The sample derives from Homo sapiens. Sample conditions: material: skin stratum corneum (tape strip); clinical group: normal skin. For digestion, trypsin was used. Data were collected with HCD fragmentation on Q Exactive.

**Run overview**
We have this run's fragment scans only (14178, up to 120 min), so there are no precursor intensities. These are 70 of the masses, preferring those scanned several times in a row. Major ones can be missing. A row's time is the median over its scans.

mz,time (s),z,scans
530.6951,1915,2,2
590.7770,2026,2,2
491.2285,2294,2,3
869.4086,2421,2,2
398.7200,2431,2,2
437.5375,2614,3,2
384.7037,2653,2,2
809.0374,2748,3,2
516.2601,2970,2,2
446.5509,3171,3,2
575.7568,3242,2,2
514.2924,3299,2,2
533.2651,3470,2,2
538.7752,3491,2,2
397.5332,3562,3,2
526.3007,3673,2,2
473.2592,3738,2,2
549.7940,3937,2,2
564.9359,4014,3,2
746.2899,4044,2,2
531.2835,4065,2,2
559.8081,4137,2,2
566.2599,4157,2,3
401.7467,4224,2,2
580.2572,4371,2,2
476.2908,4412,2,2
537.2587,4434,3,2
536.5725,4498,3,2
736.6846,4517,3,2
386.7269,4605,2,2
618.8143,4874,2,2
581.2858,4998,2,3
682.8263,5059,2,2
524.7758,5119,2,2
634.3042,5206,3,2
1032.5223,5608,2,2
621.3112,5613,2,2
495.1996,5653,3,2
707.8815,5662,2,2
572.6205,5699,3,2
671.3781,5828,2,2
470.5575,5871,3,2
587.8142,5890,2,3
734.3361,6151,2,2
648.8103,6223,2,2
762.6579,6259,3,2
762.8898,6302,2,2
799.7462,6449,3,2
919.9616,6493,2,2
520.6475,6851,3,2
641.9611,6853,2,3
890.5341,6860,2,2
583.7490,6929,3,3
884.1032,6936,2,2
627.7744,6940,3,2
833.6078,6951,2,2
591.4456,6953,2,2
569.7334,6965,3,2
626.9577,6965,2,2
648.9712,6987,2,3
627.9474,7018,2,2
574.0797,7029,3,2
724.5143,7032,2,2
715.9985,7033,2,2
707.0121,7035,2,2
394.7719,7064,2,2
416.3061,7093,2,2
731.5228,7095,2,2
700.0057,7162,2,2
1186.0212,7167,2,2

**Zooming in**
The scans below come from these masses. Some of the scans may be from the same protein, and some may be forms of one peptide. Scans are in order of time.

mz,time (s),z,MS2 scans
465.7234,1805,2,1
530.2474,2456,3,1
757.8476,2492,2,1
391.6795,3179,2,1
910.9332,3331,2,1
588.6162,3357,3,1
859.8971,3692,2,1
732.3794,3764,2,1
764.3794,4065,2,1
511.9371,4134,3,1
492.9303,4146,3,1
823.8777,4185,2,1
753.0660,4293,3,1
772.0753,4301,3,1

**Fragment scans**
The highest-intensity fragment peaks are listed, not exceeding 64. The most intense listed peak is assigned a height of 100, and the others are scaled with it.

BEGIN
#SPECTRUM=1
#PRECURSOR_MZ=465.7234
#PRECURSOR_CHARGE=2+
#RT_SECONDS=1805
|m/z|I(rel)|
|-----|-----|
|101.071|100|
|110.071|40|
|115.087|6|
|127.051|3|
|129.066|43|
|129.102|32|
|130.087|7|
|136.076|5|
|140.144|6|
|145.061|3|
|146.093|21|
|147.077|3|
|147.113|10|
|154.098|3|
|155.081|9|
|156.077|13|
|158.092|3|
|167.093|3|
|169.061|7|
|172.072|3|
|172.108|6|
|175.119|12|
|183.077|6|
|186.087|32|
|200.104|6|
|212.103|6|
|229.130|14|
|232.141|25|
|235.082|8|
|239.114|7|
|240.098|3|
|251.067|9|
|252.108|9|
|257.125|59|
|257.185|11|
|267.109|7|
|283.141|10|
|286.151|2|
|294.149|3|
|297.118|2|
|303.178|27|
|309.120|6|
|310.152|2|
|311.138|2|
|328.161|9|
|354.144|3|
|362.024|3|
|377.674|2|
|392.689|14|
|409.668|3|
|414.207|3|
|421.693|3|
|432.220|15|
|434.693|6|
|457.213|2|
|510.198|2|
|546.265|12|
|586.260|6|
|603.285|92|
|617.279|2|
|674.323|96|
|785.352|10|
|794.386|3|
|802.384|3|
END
Peak identities:
m/z 175.12: y1
m/z 232.14: y2
m/z 303.18: y3
m/z 432.22: y4
m/z 546.27: y5
m/z 603.29: y6
m/z 674.32: y7
m/z 802.38: y8
m/z 129.07: b2
m/z 257.13: b3
m/z 328.16: b4
m/z 158.09: y1-NH3
m/z 286.15: y3-NH3
m/z 414.21: y4-H2O
m/z 586.26: y6-NH3
m/z 785.35: y8-NH3
m/z 392.69: y8-H2O²⁺
m/z 421.69: y9-NH3²⁺
m/z 239.11: b3-H2O
m/z 240.10: b3-NH3
m/z 310.15: b4-H2O
m/z 311.14: b4-NH3
m/z 101.07: a2
m/z 229.13: a3
m/z 457.21: prec-NH3²⁺
m/z 172.07: int GN
m/z 172.11: int QA-CO
m/z 186.09: int GQ
m/z 200.10: int QA
Likeliest peptide: AGQAGNEAGR
Estimated confidence: 99%
Source protein: Suprabasin (SBSN, Q6UWP8)

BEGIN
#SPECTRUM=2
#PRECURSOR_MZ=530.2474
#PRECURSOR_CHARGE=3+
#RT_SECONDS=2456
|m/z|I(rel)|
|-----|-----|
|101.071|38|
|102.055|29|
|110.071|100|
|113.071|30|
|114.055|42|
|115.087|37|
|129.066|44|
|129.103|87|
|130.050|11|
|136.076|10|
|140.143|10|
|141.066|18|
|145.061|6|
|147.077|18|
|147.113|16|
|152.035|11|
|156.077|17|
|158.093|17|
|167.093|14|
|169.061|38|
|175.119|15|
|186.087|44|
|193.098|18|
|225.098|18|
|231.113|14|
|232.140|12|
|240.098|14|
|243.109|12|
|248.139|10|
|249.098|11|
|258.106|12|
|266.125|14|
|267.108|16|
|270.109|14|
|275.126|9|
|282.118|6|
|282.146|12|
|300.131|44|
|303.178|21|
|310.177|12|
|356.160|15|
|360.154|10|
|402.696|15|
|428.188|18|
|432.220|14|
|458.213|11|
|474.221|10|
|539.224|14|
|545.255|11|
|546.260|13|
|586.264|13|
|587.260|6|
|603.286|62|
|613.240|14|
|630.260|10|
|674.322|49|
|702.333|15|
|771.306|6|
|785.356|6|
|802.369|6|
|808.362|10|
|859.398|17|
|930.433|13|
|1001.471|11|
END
Against scan 1, this peptide measures about 658.29 Da heavier. Shared peaks include that scan's y1, y2, y3, y4, y5, y6, y7 and y8.
Peak identities:
m/z 175.12: y1
m/z 232.14: y2
m/z 303.18: y3
m/z 432.22: y4
m/z 546.26: y5
m/z 603.29: y6
m/z 674.32: y7
m/z 802.37: y8
m/z 859.40: y9
m/z 930.43: y10
m/z 1001.47: y11
m/z 702.33: y15²⁺
m/z 186.09: b2
m/z 243.11: b3
m/z 458.21: b10²⁺
m/z 586.26: y6-NH3
m/z 785.36: y8-NH3
m/z 169.06: b2-NH3
m/z 225.10: b3-H2O
m/z 158.09: a2
m/z 266.13: int GAH
m/z 101.07: imm Q
m/z 102.06: imm E
m/z 110.07: imm H
Likeliest peptide: GQGAHHAAGQAGNEAGR
Estimated confidence: 99%
Source protein: Suprabasin (SBSN, Q6UWP8)

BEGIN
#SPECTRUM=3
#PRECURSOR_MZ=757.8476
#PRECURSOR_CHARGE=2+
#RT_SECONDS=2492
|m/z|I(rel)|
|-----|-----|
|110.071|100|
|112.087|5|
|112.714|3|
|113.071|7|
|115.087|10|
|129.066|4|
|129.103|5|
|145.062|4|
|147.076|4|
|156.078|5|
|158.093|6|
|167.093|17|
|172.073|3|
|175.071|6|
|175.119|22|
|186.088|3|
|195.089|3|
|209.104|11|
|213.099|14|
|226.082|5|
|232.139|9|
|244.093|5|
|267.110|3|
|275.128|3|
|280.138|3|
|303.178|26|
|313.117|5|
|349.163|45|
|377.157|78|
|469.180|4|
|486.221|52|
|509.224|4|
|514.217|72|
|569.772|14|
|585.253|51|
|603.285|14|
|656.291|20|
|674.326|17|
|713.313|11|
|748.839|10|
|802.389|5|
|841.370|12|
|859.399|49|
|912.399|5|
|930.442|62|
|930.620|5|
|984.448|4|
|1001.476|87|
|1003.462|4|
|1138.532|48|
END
Against scan 1, the neutral mass is about 584.25 Da heavier. The peaks in common include scan 1's y1, y2, y3, y6, y7 and y8. Shifted by that mass: that scan's b2 to 713.31 (b8 here), b3 to 841.37 (b9 here), b4 to 912.40 (b10 here).
Peak identities:
m/z 175.12: y1
m/z 232.14: y2
m/z 303.18: y3
m/z 603.29: y6
m/z 674.33: y7
m/z 802.39: y8
m/z 859.40: y9
m/z 930.44: y10
m/z 1001.48: y11
m/z 186.09: b2
m/z 514.22: b5
m/z 585.25: b6
m/z 656.29: b7
m/z 713.31: b8
m/z 841.37: b9
m/z 912.40: b10
m/z 984.45: y11-NH3
m/z 158.09: a2
m/z 748.84: prec-H2O²⁺
m/z 129.07: int AG
m/z 172.07: int GN
m/z 226.08: int NE-H2O
m/z 244.09: int NE
m/z 112.09: imm R-NH3
Likeliest peptide: QGVDNAAGQAGNEAGR
Estimated confidence: 90%
Source protein: Suprabasin (SBSN, Q6UWP8)

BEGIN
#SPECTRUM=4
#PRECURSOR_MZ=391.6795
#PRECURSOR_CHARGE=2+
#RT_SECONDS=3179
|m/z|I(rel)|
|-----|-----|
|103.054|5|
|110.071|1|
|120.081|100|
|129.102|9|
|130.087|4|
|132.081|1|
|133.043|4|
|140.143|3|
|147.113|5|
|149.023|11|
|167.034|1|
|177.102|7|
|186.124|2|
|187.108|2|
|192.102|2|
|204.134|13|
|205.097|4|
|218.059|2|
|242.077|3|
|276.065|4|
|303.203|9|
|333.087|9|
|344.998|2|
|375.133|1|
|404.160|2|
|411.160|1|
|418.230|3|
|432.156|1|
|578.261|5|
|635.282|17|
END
Peak identities:
m/z 147.11: y1
m/z 204.13: y2
m/z 303.20: y3
m/z 418.23: y4
m/z 578.26: y5
m/z 635.28: y6
m/z 205.10: b2
m/z 129.10: y1-H2O
m/z 130.09: y1-NH3
m/z 186.12: y2-H2O
m/z 187.11: y2-NH3
m/z 177.10: a2
m/z 218.06: int GC[+57.0215]
m/z 276.07: int C[+57.0215]D
m/z 333.09: int GC[+57.0215]D
m/z 375.13: int C[+57.0215]DV
m/z 432.16: int GC[+57.0215]DV
m/z 120.08: imm F
m/z 133.04: imm C(cam)
Likeliest peptide: FGC[+57.0215]DVGK
Estimated confidence: 99%
Source protein: Bleomycin hydrolase (BLMH, Q13867)

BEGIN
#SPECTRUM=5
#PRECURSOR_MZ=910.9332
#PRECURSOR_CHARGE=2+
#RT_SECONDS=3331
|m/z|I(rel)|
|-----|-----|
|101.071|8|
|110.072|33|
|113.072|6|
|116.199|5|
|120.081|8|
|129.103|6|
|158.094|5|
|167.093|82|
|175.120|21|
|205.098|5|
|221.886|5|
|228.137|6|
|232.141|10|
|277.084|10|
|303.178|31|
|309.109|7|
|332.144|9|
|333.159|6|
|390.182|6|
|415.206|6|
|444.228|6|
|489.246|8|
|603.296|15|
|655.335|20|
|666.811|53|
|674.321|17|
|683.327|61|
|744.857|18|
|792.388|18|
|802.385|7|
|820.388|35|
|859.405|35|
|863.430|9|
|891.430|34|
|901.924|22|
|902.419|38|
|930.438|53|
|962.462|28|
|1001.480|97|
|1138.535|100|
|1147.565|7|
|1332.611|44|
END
Compared with scan 1, this peptide measures about 890.42 Da heavier. The peaks in common include that scan's y1, y2, y3, y6, y7 and y8.
Peak identities:
m/z 175.12: y1
m/z 232.14: y2
m/z 303.18: y3
m/z 603.30: y6
m/z 674.32: y7
m/z 802.39: y8
m/z 859.41: y9
m/z 930.44: y10
m/z 1001.48: y11
m/z 1138.54: y12
m/z 1332.61: y13
m/z 666.81: y13²⁺
m/z 744.86: y15²⁺
m/z 205.10: b2
m/z 333.16: b3
m/z 390.18: b4
m/z 489.25: b5
m/z 683.33: b6
m/z 820.39: b7
m/z 891.43: b8
m/z 962.46: b9
m/z 158.09: y1-NH3
m/z 655.34: a6
m/z 792.39: a7
m/z 863.43: a8
m/z 901.92: prec-H2O²⁺
m/z 902.42: prec-NH3²⁺
m/z 101.07: imm Q
m/z 110.07: imm H
m/z 120.08: imm F
Likeliest peptide: FGQGVH[+57.0215]HAAGQAGNEAGR
Estimated confidence: 90%
Source protein: Suprabasin (SBSN, Q6UWP8)

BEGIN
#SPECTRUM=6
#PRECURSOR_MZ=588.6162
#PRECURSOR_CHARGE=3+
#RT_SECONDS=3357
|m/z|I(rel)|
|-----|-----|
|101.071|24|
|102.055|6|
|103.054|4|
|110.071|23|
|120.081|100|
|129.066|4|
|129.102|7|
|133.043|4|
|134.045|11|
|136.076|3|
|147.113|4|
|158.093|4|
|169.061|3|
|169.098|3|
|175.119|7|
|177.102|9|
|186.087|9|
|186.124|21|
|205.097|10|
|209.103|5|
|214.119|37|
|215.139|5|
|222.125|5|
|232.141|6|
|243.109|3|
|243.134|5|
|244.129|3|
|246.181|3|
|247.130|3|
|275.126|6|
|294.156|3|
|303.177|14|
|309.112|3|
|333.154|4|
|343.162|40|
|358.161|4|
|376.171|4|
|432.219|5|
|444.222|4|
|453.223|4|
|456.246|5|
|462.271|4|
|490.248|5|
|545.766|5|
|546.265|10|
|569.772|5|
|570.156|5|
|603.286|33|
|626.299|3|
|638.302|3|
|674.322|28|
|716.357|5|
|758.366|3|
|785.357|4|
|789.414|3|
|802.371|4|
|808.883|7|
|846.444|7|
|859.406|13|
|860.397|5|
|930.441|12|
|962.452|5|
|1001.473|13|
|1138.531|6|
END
Compared with scan 5, the neutral mass is about 57.03 Da lighter. The peaks in common include that scan's y3, y6, y7, y8, y9, y10, y11 and y12. Moved by the same mass, divided by the ion's charge: that scan's b6 to 626.30, y13²⁺ to 638.30, y15²⁺ to 716.36.
Peak identities:
m/z 175.12: y1
m/z 232.14: y2
m/z 303.18: y3
m/z 432.22: y4
m/z 546.27: y5
m/z 603.29: y6
m/z 674.32: y7
m/z 802.37: y8
m/z 859.41: y9
m/z 930.44: y10
m/z 1001.47: y11
m/z 1138.53: y12
m/z 569.77: y12²⁺
m/z 638.30: y13²⁺
m/z 716.36: y15²⁺
m/z 808.88: y17²⁺
m/z 205.10: b2
m/z 333.15: b3
m/z 626.30: b6
m/z 453.22: b9²⁺
m/z 962.45: b10
m/z 545.77: b11²⁺
m/z 158.09: y1-NH3
m/z 785.36: y8-NH3
m/z 444.22: b9-H2O²⁺
m/z 177.10: a2
m/z 129.07: int AG
m/z 186.09: int GQ
m/z 209.10: int HA
m/z 243.11: int GQG
m/z 247.13: int HH-CO
m/z 275.13: int HH
m/z 294.16: int GVH
m/z 101.07: imm Q
m/z 102.06: imm E
m/z 110.07: imm H
m/z 120.08: imm F
Likeliest peptide: FGQGVHHAAGQAGNEAGR
Estimated confidence: 99%
Source protein: Suprabasin (SBSN, Q6UWP8)

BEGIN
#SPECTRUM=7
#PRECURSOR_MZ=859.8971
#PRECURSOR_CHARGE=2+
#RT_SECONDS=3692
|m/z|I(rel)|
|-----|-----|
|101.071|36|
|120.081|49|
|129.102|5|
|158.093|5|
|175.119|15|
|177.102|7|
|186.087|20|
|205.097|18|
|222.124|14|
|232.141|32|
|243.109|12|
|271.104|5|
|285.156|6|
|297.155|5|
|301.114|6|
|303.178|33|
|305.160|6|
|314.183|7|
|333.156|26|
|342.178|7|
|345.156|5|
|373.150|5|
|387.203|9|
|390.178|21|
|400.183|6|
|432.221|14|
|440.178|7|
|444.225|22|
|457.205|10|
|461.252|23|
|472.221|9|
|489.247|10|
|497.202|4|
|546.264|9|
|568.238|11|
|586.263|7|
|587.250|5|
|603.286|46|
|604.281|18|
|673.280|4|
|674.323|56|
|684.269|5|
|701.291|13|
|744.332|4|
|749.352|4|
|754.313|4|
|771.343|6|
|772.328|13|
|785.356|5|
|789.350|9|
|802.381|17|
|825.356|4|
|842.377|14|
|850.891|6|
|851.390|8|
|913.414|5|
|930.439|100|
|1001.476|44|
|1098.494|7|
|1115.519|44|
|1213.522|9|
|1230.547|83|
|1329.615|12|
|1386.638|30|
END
Compared with scan 3, the neutral mass is about 204.10 Da heavier. Recurring here: scan 3's y1, y2, y3, y6, y7, y8, y10 and y11. Shifted by that mass: scan 3's b2 to 390.18 (b4 here), b6 to 789.35 (b8 here).
Peak identities:
m/z 175.12: y1
m/z 232.14: y2
m/z 303.18: y3
m/z 432.22: y4
m/z 546.26: y5
m/z 603.29: y6
m/z 674.32: y7
m/z 802.38: y8
m/z 930.44: y10
m/z 1001.48: y11
m/z 1115.52: y12
m/z 1230.55: y13
m/z 1329.62: y14
m/z 1386.64: y15
m/z 205.10: b2
m/z 333.16: b3
m/z 390.18: b4
m/z 489.25: b5
m/z 789.35: b8
m/z 158.09: y1-NH3
m/z 785.36: y8-NH3
m/z 913.41: y10-NH3
m/z 1213.52: y13-NH3
m/z 373.15: b4-NH3
m/z 472.22: b5-NH3
m/z 586.26: b6-H2O
m/z 587.25: b6-NH3
m/z 701.29: b7-NH3
m/z 771.34: b8-H2O
m/z 772.33: b8-NH3
m/z 842.38: b9-H2O
m/z 1098.49: b12-H2O
m/z 177.10: a2
m/z 305.16: a3
m/z 461.25: a5
m/z 850.89: prec-H2O²⁺
m/z 851.39: prec-NH3²⁺
m/z 186.09: int GQ
m/z 243.11: int GQG
m/z 285.16: int QGV
m/z 301.11: int DNA
m/z 342.18: int GQGV
m/z 400.18: int QGVD
m/z 101.07: imm Q
m/z 120.08: imm F
Likeliest peptide: FGQGVDNAAGQAGNEAGR
Estimated confidence: 99%
Source protein: Suprabasin (SBSN, Q6UWP8)

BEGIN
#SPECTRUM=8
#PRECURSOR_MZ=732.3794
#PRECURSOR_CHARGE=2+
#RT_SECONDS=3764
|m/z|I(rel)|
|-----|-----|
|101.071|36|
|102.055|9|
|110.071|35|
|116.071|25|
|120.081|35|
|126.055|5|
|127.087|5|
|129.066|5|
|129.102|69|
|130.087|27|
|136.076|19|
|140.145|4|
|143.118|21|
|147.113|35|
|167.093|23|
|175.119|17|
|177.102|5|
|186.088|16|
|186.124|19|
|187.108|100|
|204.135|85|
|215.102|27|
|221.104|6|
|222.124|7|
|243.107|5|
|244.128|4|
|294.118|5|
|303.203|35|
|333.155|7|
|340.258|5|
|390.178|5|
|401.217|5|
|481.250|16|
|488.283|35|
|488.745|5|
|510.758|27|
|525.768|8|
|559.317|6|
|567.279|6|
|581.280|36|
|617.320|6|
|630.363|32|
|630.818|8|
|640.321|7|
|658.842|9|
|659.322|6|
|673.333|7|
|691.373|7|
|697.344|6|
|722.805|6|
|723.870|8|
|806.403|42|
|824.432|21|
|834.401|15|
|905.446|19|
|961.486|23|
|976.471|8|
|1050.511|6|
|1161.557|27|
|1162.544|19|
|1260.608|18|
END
Peak identities:
m/z 147.11: y1
m/z 204.14: y2
m/z 303.20: y3
m/z 488.28: y5
m/z 559.32: y6
m/z 630.36: y7
m/z 824.43: y8
m/z 961.49: y9
m/z 481.25: y9²⁺
m/z 658.84: y13²⁺
m/z 333.16: b3
m/z 390.18: b4
m/z 640.32: b6
m/z 834.40: b7
m/z 905.45: b8
m/z 976.47: b9
m/z 488.75: b9²⁺
m/z 1161.56: b11
m/z 581.28: b11²⁺
m/z 1260.61: b12
m/z 630.82: b12²⁺
m/z 659.32: b13²⁺
m/z 129.10: y1-H2O
m/z 130.09: y1-NH3
m/z 186.12: y2-H2O
m/z 187.11: y2-NH3
m/z 177.10: a2
m/z 806.40: a7
m/z 723.87: prec-NH3²⁺
m/z 129.07: int AG
m/z 186.09: int GQ
m/z 243.11: int GQG
m/z 101.07: imm Q
m/z 110.07: imm H
m/z 120.08: imm F
Likeliest peptide: FGQGIHH[+57.0215]AAGQVGK
Estimated confidence: 75%
Other candidates: other, 25%
Source protein: Suprabasin (SBSN, Q6UWP8), if the peptide is right

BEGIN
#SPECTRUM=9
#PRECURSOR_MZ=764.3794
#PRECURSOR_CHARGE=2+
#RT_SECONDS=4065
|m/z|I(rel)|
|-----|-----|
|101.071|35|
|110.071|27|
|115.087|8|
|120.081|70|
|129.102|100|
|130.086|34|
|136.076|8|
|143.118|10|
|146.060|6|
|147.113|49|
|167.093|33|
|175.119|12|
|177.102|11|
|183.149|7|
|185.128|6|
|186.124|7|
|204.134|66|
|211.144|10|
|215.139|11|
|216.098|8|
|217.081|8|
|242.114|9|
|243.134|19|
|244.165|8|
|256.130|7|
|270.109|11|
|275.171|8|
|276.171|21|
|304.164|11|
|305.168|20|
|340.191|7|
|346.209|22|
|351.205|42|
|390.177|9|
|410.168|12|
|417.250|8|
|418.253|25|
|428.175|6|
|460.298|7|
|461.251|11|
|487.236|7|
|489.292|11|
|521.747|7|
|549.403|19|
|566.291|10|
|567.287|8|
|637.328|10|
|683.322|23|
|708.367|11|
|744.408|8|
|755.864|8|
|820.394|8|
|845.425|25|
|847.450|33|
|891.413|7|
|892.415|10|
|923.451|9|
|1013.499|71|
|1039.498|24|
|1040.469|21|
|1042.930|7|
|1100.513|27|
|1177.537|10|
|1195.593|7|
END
Peak identities:
m/z 147.11: y1
m/z 204.13: y2
m/z 351.21: y3
m/z 566.29: y5
m/z 637.33: y6
m/z 708.37: y7
m/z 845.43: y8
m/z 1039.50: y9
m/z 1195.59: y11
m/z 390.18: b4
m/z 683.32: b6
m/z 820.39: b7
m/z 891.41: b8
m/z 1177.54: b11
m/z 129.10: y1-H2O
m/z 130.09: y1-NH3
m/z 186.12: y2-H2O
m/z 461.25: y4-H2O
m/z 177.10: a2
m/z 755.86: prec-NH3²⁺
m/z 101.07: imm Q
m/z 110.07: imm H
m/z 120.08: imm F
Likeliest peptide: FGQGVH[+57.0215]HAASQFGK
Estimated confidence: 90%
Source protein: Suprabasin (SBSN, Q6UWP8)

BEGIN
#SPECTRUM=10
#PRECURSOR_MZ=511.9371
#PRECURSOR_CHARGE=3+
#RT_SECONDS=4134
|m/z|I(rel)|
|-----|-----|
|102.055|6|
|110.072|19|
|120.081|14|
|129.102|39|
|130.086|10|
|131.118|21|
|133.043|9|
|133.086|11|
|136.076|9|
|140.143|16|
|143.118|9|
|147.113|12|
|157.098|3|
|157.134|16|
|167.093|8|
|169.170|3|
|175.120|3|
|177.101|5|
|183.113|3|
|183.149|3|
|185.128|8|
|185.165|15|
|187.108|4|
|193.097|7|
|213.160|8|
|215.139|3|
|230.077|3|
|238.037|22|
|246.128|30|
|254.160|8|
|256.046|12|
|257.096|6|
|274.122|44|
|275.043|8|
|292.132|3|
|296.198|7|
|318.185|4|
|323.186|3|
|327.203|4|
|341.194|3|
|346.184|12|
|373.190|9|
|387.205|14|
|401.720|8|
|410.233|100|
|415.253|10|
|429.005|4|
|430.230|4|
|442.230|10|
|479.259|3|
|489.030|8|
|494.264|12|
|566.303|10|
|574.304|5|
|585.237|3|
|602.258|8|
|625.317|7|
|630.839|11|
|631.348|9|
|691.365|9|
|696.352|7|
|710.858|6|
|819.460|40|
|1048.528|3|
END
Peak identities:
m/z 147.11: y1
m/z 341.19: y2
m/z 566.30: y4
m/z 819.46: y6
m/z 410.23: y6²⁺
m/z 1048.53: y8
m/z 574.30: y9²⁺
m/z 630.84: y10²⁺
m/z 710.86: y11²⁺
m/z 274.12: b2
m/z 387.21: b3
m/z 129.10: y1-H2O
m/z 130.09: y1-NH3
m/z 401.72: y6-NH3²⁺
m/z 246.13: a2
m/z 185.17: int LV-CO
m/z 213.16: int LV
m/z 230.08: int ND
m/z 254.16: int PR
m/z 327.20: int LVN
m/z 373.19: int C[+57.0215]LV
m/z 442.23: int LVND
m/z 110.07: imm H
m/z 133.04: imm C(cam)
Likeliest peptide: IC[+57.0215]LVNDPRPQH[+57.0215]K
Estimated confidence: 90%
Source protein: Bleomycin hydrolase (BLMH, Q13867)

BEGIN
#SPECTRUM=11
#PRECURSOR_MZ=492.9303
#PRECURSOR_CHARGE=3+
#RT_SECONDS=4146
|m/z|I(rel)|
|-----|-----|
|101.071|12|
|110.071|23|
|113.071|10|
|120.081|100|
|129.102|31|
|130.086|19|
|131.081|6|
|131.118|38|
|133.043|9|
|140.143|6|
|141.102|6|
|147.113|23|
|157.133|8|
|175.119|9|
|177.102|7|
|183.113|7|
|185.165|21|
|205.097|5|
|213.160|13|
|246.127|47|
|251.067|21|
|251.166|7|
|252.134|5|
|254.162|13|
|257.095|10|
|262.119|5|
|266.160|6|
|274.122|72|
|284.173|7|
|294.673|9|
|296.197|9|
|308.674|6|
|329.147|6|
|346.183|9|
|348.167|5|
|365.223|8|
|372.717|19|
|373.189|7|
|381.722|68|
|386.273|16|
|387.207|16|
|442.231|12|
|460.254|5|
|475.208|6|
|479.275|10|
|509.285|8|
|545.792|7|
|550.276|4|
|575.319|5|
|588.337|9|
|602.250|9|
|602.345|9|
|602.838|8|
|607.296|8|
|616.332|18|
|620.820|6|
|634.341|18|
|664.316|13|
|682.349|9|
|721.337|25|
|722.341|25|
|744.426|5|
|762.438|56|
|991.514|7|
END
Against scan 10, this peptide measures about 57.02 Da lighter. The peaks in common include scan 10's b2, b3 and y1. Moved by the same mass, divided by the ion's charge: scan 10's y2 to 284.17, y4 to 509.29, y6 to 762.44, y6²⁺ to 381.72, y8 to 991.51.
Peak identities:
m/z 147.11: y1
m/z 284.17: y2
m/z 509.29: y4
m/z 762.44: y6
m/z 381.72: y6²⁺
m/z 991.51: y8
m/z 545.79: y9²⁺
m/z 682.35: y11²⁺
m/z 274.12: b2
m/z 387.21: b3
m/z 129.10: y1-H2O
m/z 130.09: y1-NH3
m/z 266.16: y2-H2O
m/z 246.13: a2
m/z 329.15: int VND
m/z 373.19: int C[+57.0215]LV
m/z 442.23: int LVND
m/z 479.28: int PRPQ
m/z 616.33: int PRPQH
m/z 101.07: imm Q
m/z 110.07: imm H
m/z 133.04: imm C(cam)
Likeliest peptide: IC[+57.0215]LVNDPRPQHK
Estimated confidence: 99%
Source protein: Bleomycin hydrolase (BLMH, Q13867)

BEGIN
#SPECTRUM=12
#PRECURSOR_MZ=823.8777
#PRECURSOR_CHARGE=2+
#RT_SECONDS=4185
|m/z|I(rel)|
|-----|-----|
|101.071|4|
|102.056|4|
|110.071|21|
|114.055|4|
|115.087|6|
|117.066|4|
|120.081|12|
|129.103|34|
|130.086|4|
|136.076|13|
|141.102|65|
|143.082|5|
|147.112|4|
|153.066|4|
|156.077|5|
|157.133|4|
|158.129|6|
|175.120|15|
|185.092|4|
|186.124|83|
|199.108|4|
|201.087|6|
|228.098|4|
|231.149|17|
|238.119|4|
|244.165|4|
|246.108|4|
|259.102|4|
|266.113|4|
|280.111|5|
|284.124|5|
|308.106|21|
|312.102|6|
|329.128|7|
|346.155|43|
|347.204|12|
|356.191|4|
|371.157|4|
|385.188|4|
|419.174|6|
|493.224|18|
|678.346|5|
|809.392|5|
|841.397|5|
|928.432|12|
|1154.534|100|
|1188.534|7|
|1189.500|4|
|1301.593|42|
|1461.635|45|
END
Peak identities:
m/z 175.12: y1
m/z 347.20: y3
m/z 678.35: y6
m/z 928.43: y8
m/z 1154.53: y10
m/z 1301.59: y11
m/z 1461.64: y12
m/z 186.12: b1
m/z 346.16: b2
m/z 493.22: b3
m/z 329.13: b2-NH3
m/z 158.13: a1
m/z 201.09: int EA
m/z 280.11: int C[+57.0215]F-CO
m/z 308.11: int C[+57.0215]F
m/z 102.06: imm E
m/z 120.08: imm F
m/z 136.08: imm Y
Likeliest peptide: [+57.0215]-KC[+57.0215]FPESYTTEATR
Estimated confidence: 80%
Other candidates: K[+57.0215]C[+57.0215]FPESYTTEATR, 10%
Localization is not certain.
Source protein: Bleomycin hydrolase (BLMH, Q13867)

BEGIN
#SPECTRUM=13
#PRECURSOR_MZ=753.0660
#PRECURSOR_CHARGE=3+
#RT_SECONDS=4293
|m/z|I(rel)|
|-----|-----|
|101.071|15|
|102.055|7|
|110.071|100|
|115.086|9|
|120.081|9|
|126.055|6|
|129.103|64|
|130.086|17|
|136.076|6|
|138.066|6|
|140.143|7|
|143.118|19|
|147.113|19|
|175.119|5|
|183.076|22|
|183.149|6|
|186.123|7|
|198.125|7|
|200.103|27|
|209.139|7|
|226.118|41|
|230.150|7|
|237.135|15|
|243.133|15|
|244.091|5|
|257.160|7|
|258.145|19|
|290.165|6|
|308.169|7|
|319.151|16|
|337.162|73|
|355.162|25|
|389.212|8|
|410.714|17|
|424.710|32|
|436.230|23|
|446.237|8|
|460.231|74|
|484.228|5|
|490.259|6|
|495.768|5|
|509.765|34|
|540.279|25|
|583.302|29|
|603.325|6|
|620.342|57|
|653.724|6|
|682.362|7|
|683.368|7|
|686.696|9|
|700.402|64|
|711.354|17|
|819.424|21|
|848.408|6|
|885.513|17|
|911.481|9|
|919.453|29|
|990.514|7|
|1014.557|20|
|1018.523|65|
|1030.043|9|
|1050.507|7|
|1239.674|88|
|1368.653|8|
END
Peak identities:
m/z 147.11: y1
m/z 389.21: y3
m/z 490.26: y4
m/z 700.40: y6
m/z 885.51: y8
m/z 1014.56: y9
m/z 1239.67: y11
m/z 620.34: y11²⁺
m/z 911.48: y16²⁺
m/z 200.10: b2
m/z 337.16: b3
m/z 436.23: b4
m/z 583.30: b5
m/z 711.35: b6
m/z 848.41: b7
m/z 424.71: b7²⁺
m/z 919.45: b8
m/z 460.23: b8²⁺
m/z 1018.52: b9
m/z 509.77: b9²⁺
m/z 129.10: y1-H2O
m/z 130.09: y1-NH3
m/z 257.16: y2-H2O
m/z 258.15: y2-NH3
m/z 683.37: y6-NH3
m/z 183.08: b2-NH3
m/z 319.15: b3-H2O
m/z 819.42: b15-NH3²⁺
m/z 186.12: int GK
m/z 198.13: int PQ-CO
m/z 209.14: int HV-CO
m/z 226.12: int PQ
m/z 237.14: int HV
m/z 308.17: int HAV
m/z 355.16: int PQE
m/z 484.23: int FQHA
m/z 540.28: int PQEGK
m/z 101.07: imm Q
m/z 102.06: imm E
m/z 110.07: imm H
m/z 120.08: imm F
Likeliest peptide: AQHVFQHAVPQEGKPITNQK
Estimated confidence: 99%
Source protein: Bleomycin hydrolase (BLMH, Q13867)

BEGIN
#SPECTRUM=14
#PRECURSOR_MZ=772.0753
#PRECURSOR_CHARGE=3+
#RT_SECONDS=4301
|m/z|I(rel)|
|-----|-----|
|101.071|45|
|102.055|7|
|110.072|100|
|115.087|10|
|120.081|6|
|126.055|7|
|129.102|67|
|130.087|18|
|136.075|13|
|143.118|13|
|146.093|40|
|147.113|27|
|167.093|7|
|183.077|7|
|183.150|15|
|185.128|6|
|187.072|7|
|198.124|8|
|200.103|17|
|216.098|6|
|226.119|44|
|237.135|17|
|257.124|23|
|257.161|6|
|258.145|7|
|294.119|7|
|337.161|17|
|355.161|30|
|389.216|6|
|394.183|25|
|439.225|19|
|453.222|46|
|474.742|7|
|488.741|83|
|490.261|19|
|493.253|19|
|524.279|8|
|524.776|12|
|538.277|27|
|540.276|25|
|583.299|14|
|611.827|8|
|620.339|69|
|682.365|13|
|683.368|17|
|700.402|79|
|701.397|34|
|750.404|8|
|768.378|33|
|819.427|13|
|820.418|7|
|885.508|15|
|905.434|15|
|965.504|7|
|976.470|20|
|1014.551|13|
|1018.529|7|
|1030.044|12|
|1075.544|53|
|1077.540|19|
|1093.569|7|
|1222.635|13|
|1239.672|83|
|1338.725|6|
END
Peak identities:
m/z 147.11: y1
m/z 389.22: y3
m/z 490.26: y4
m/z 700.40: y6
m/z 885.51: y8
m/z 1014.55: y9
m/z 1239.67: y11
m/z 620.34: y11²⁺
m/z 1338.73: y12
m/z 200.10: b2
m/z 394.18: b3
m/z 493.25: b4
m/z 768.38: b6
m/z 905.43: b7
m/z 453.22: b7²⁺
m/z 976.47: b8
m/z 488.74: b8²⁺
m/z 1075.54: b9
m/z 538.28: b9²⁺
m/z 129.10: y1-H2O
m/z 130.09: y1-NH3
m/z 257.16: y2-H2O
m/z 258.15: y2-NH3
m/z 683.37: y6-NH3
m/z 1222.64: y11-NH3
m/z 611.83: y11-NH3²⁺
m/z 183.08: b2-NH3
m/z 187.07: int EG
m/z 198.12: int PQ-CO
m/z 216.10: int TN
m/z 226.12: int PQ
m/z 337.16: int QHA
m/z 355.16: int PQE
m/z 540.28: int PQEGK
m/z 101.07: imm Q
m/z 102.06: imm E
m/z 110.07: imm H
m/z 120.08: imm F
Likeliest peptide: AQH[+57.0215]VFQHAVPQEGKPITNQK
Estimated confidence: 45%
Other candidates: [+57.0215]-AQHVFQHAVPQEGKPITNQK, 35%; other, 20%
Localization is not certain.
Source protein: Bleomycin hydrolase (BLMH, Q13867)

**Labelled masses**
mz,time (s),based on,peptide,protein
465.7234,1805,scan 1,AGQAGNEAGR,SBSN
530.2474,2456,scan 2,GQGAHHAAGQAGNEAGR,SBSN
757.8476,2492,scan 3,QGVDNAAGQAGNEAGR,SBSN
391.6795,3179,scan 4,FGC[+57.0215]DVGK,BLMH
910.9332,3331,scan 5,FGQGVH[+57.0215]HAAGQAGNEAGR,SBSN
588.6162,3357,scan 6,FGQGVHHAAGQAGNEAGR,SBSN
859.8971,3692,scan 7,FGQGVDNAAGQAGNEAGR,SBSN
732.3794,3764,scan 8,FGQGIHH[+57.0215]AAGQVGK (uncertain),"SBSN, if the peptide is right"
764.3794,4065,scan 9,FGQGVH[+57.0215]HAASQFGK,SBSN
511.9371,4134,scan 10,IC[+57.0215]LVNDPRPQH[+57.0215]K,BLMH
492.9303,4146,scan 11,IC[+57.0215]LVNDPRPQHK,BLMH
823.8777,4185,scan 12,[+57.0215]-KC[+57.0215]FPESYTTEATR (site uncertain),BLMH
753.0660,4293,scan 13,AQHVFQHAVPQEGKPITNQK,BLMH
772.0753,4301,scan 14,AQH[+57.0215]VFQHAVPQEGKPITNQK (site uncertain),BLMH

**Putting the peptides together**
- Scans 1, 2, 3, 5, 6, 7 and 9: 6 peptides of Suprabasin (SBSN, Q6UWP8). These scans cover residues 152-187, 243-259 and 350-363 of its 590 residues. Scan 8 may belong here too.
- Scans 4, 10, 11, 12, 13 and 14: 4 peptides of Bleomycin hydrolase (BLMH, Q13867). These scans cover residues 49-68, 163-175, 268-279 and 324-330 of its 455 residues.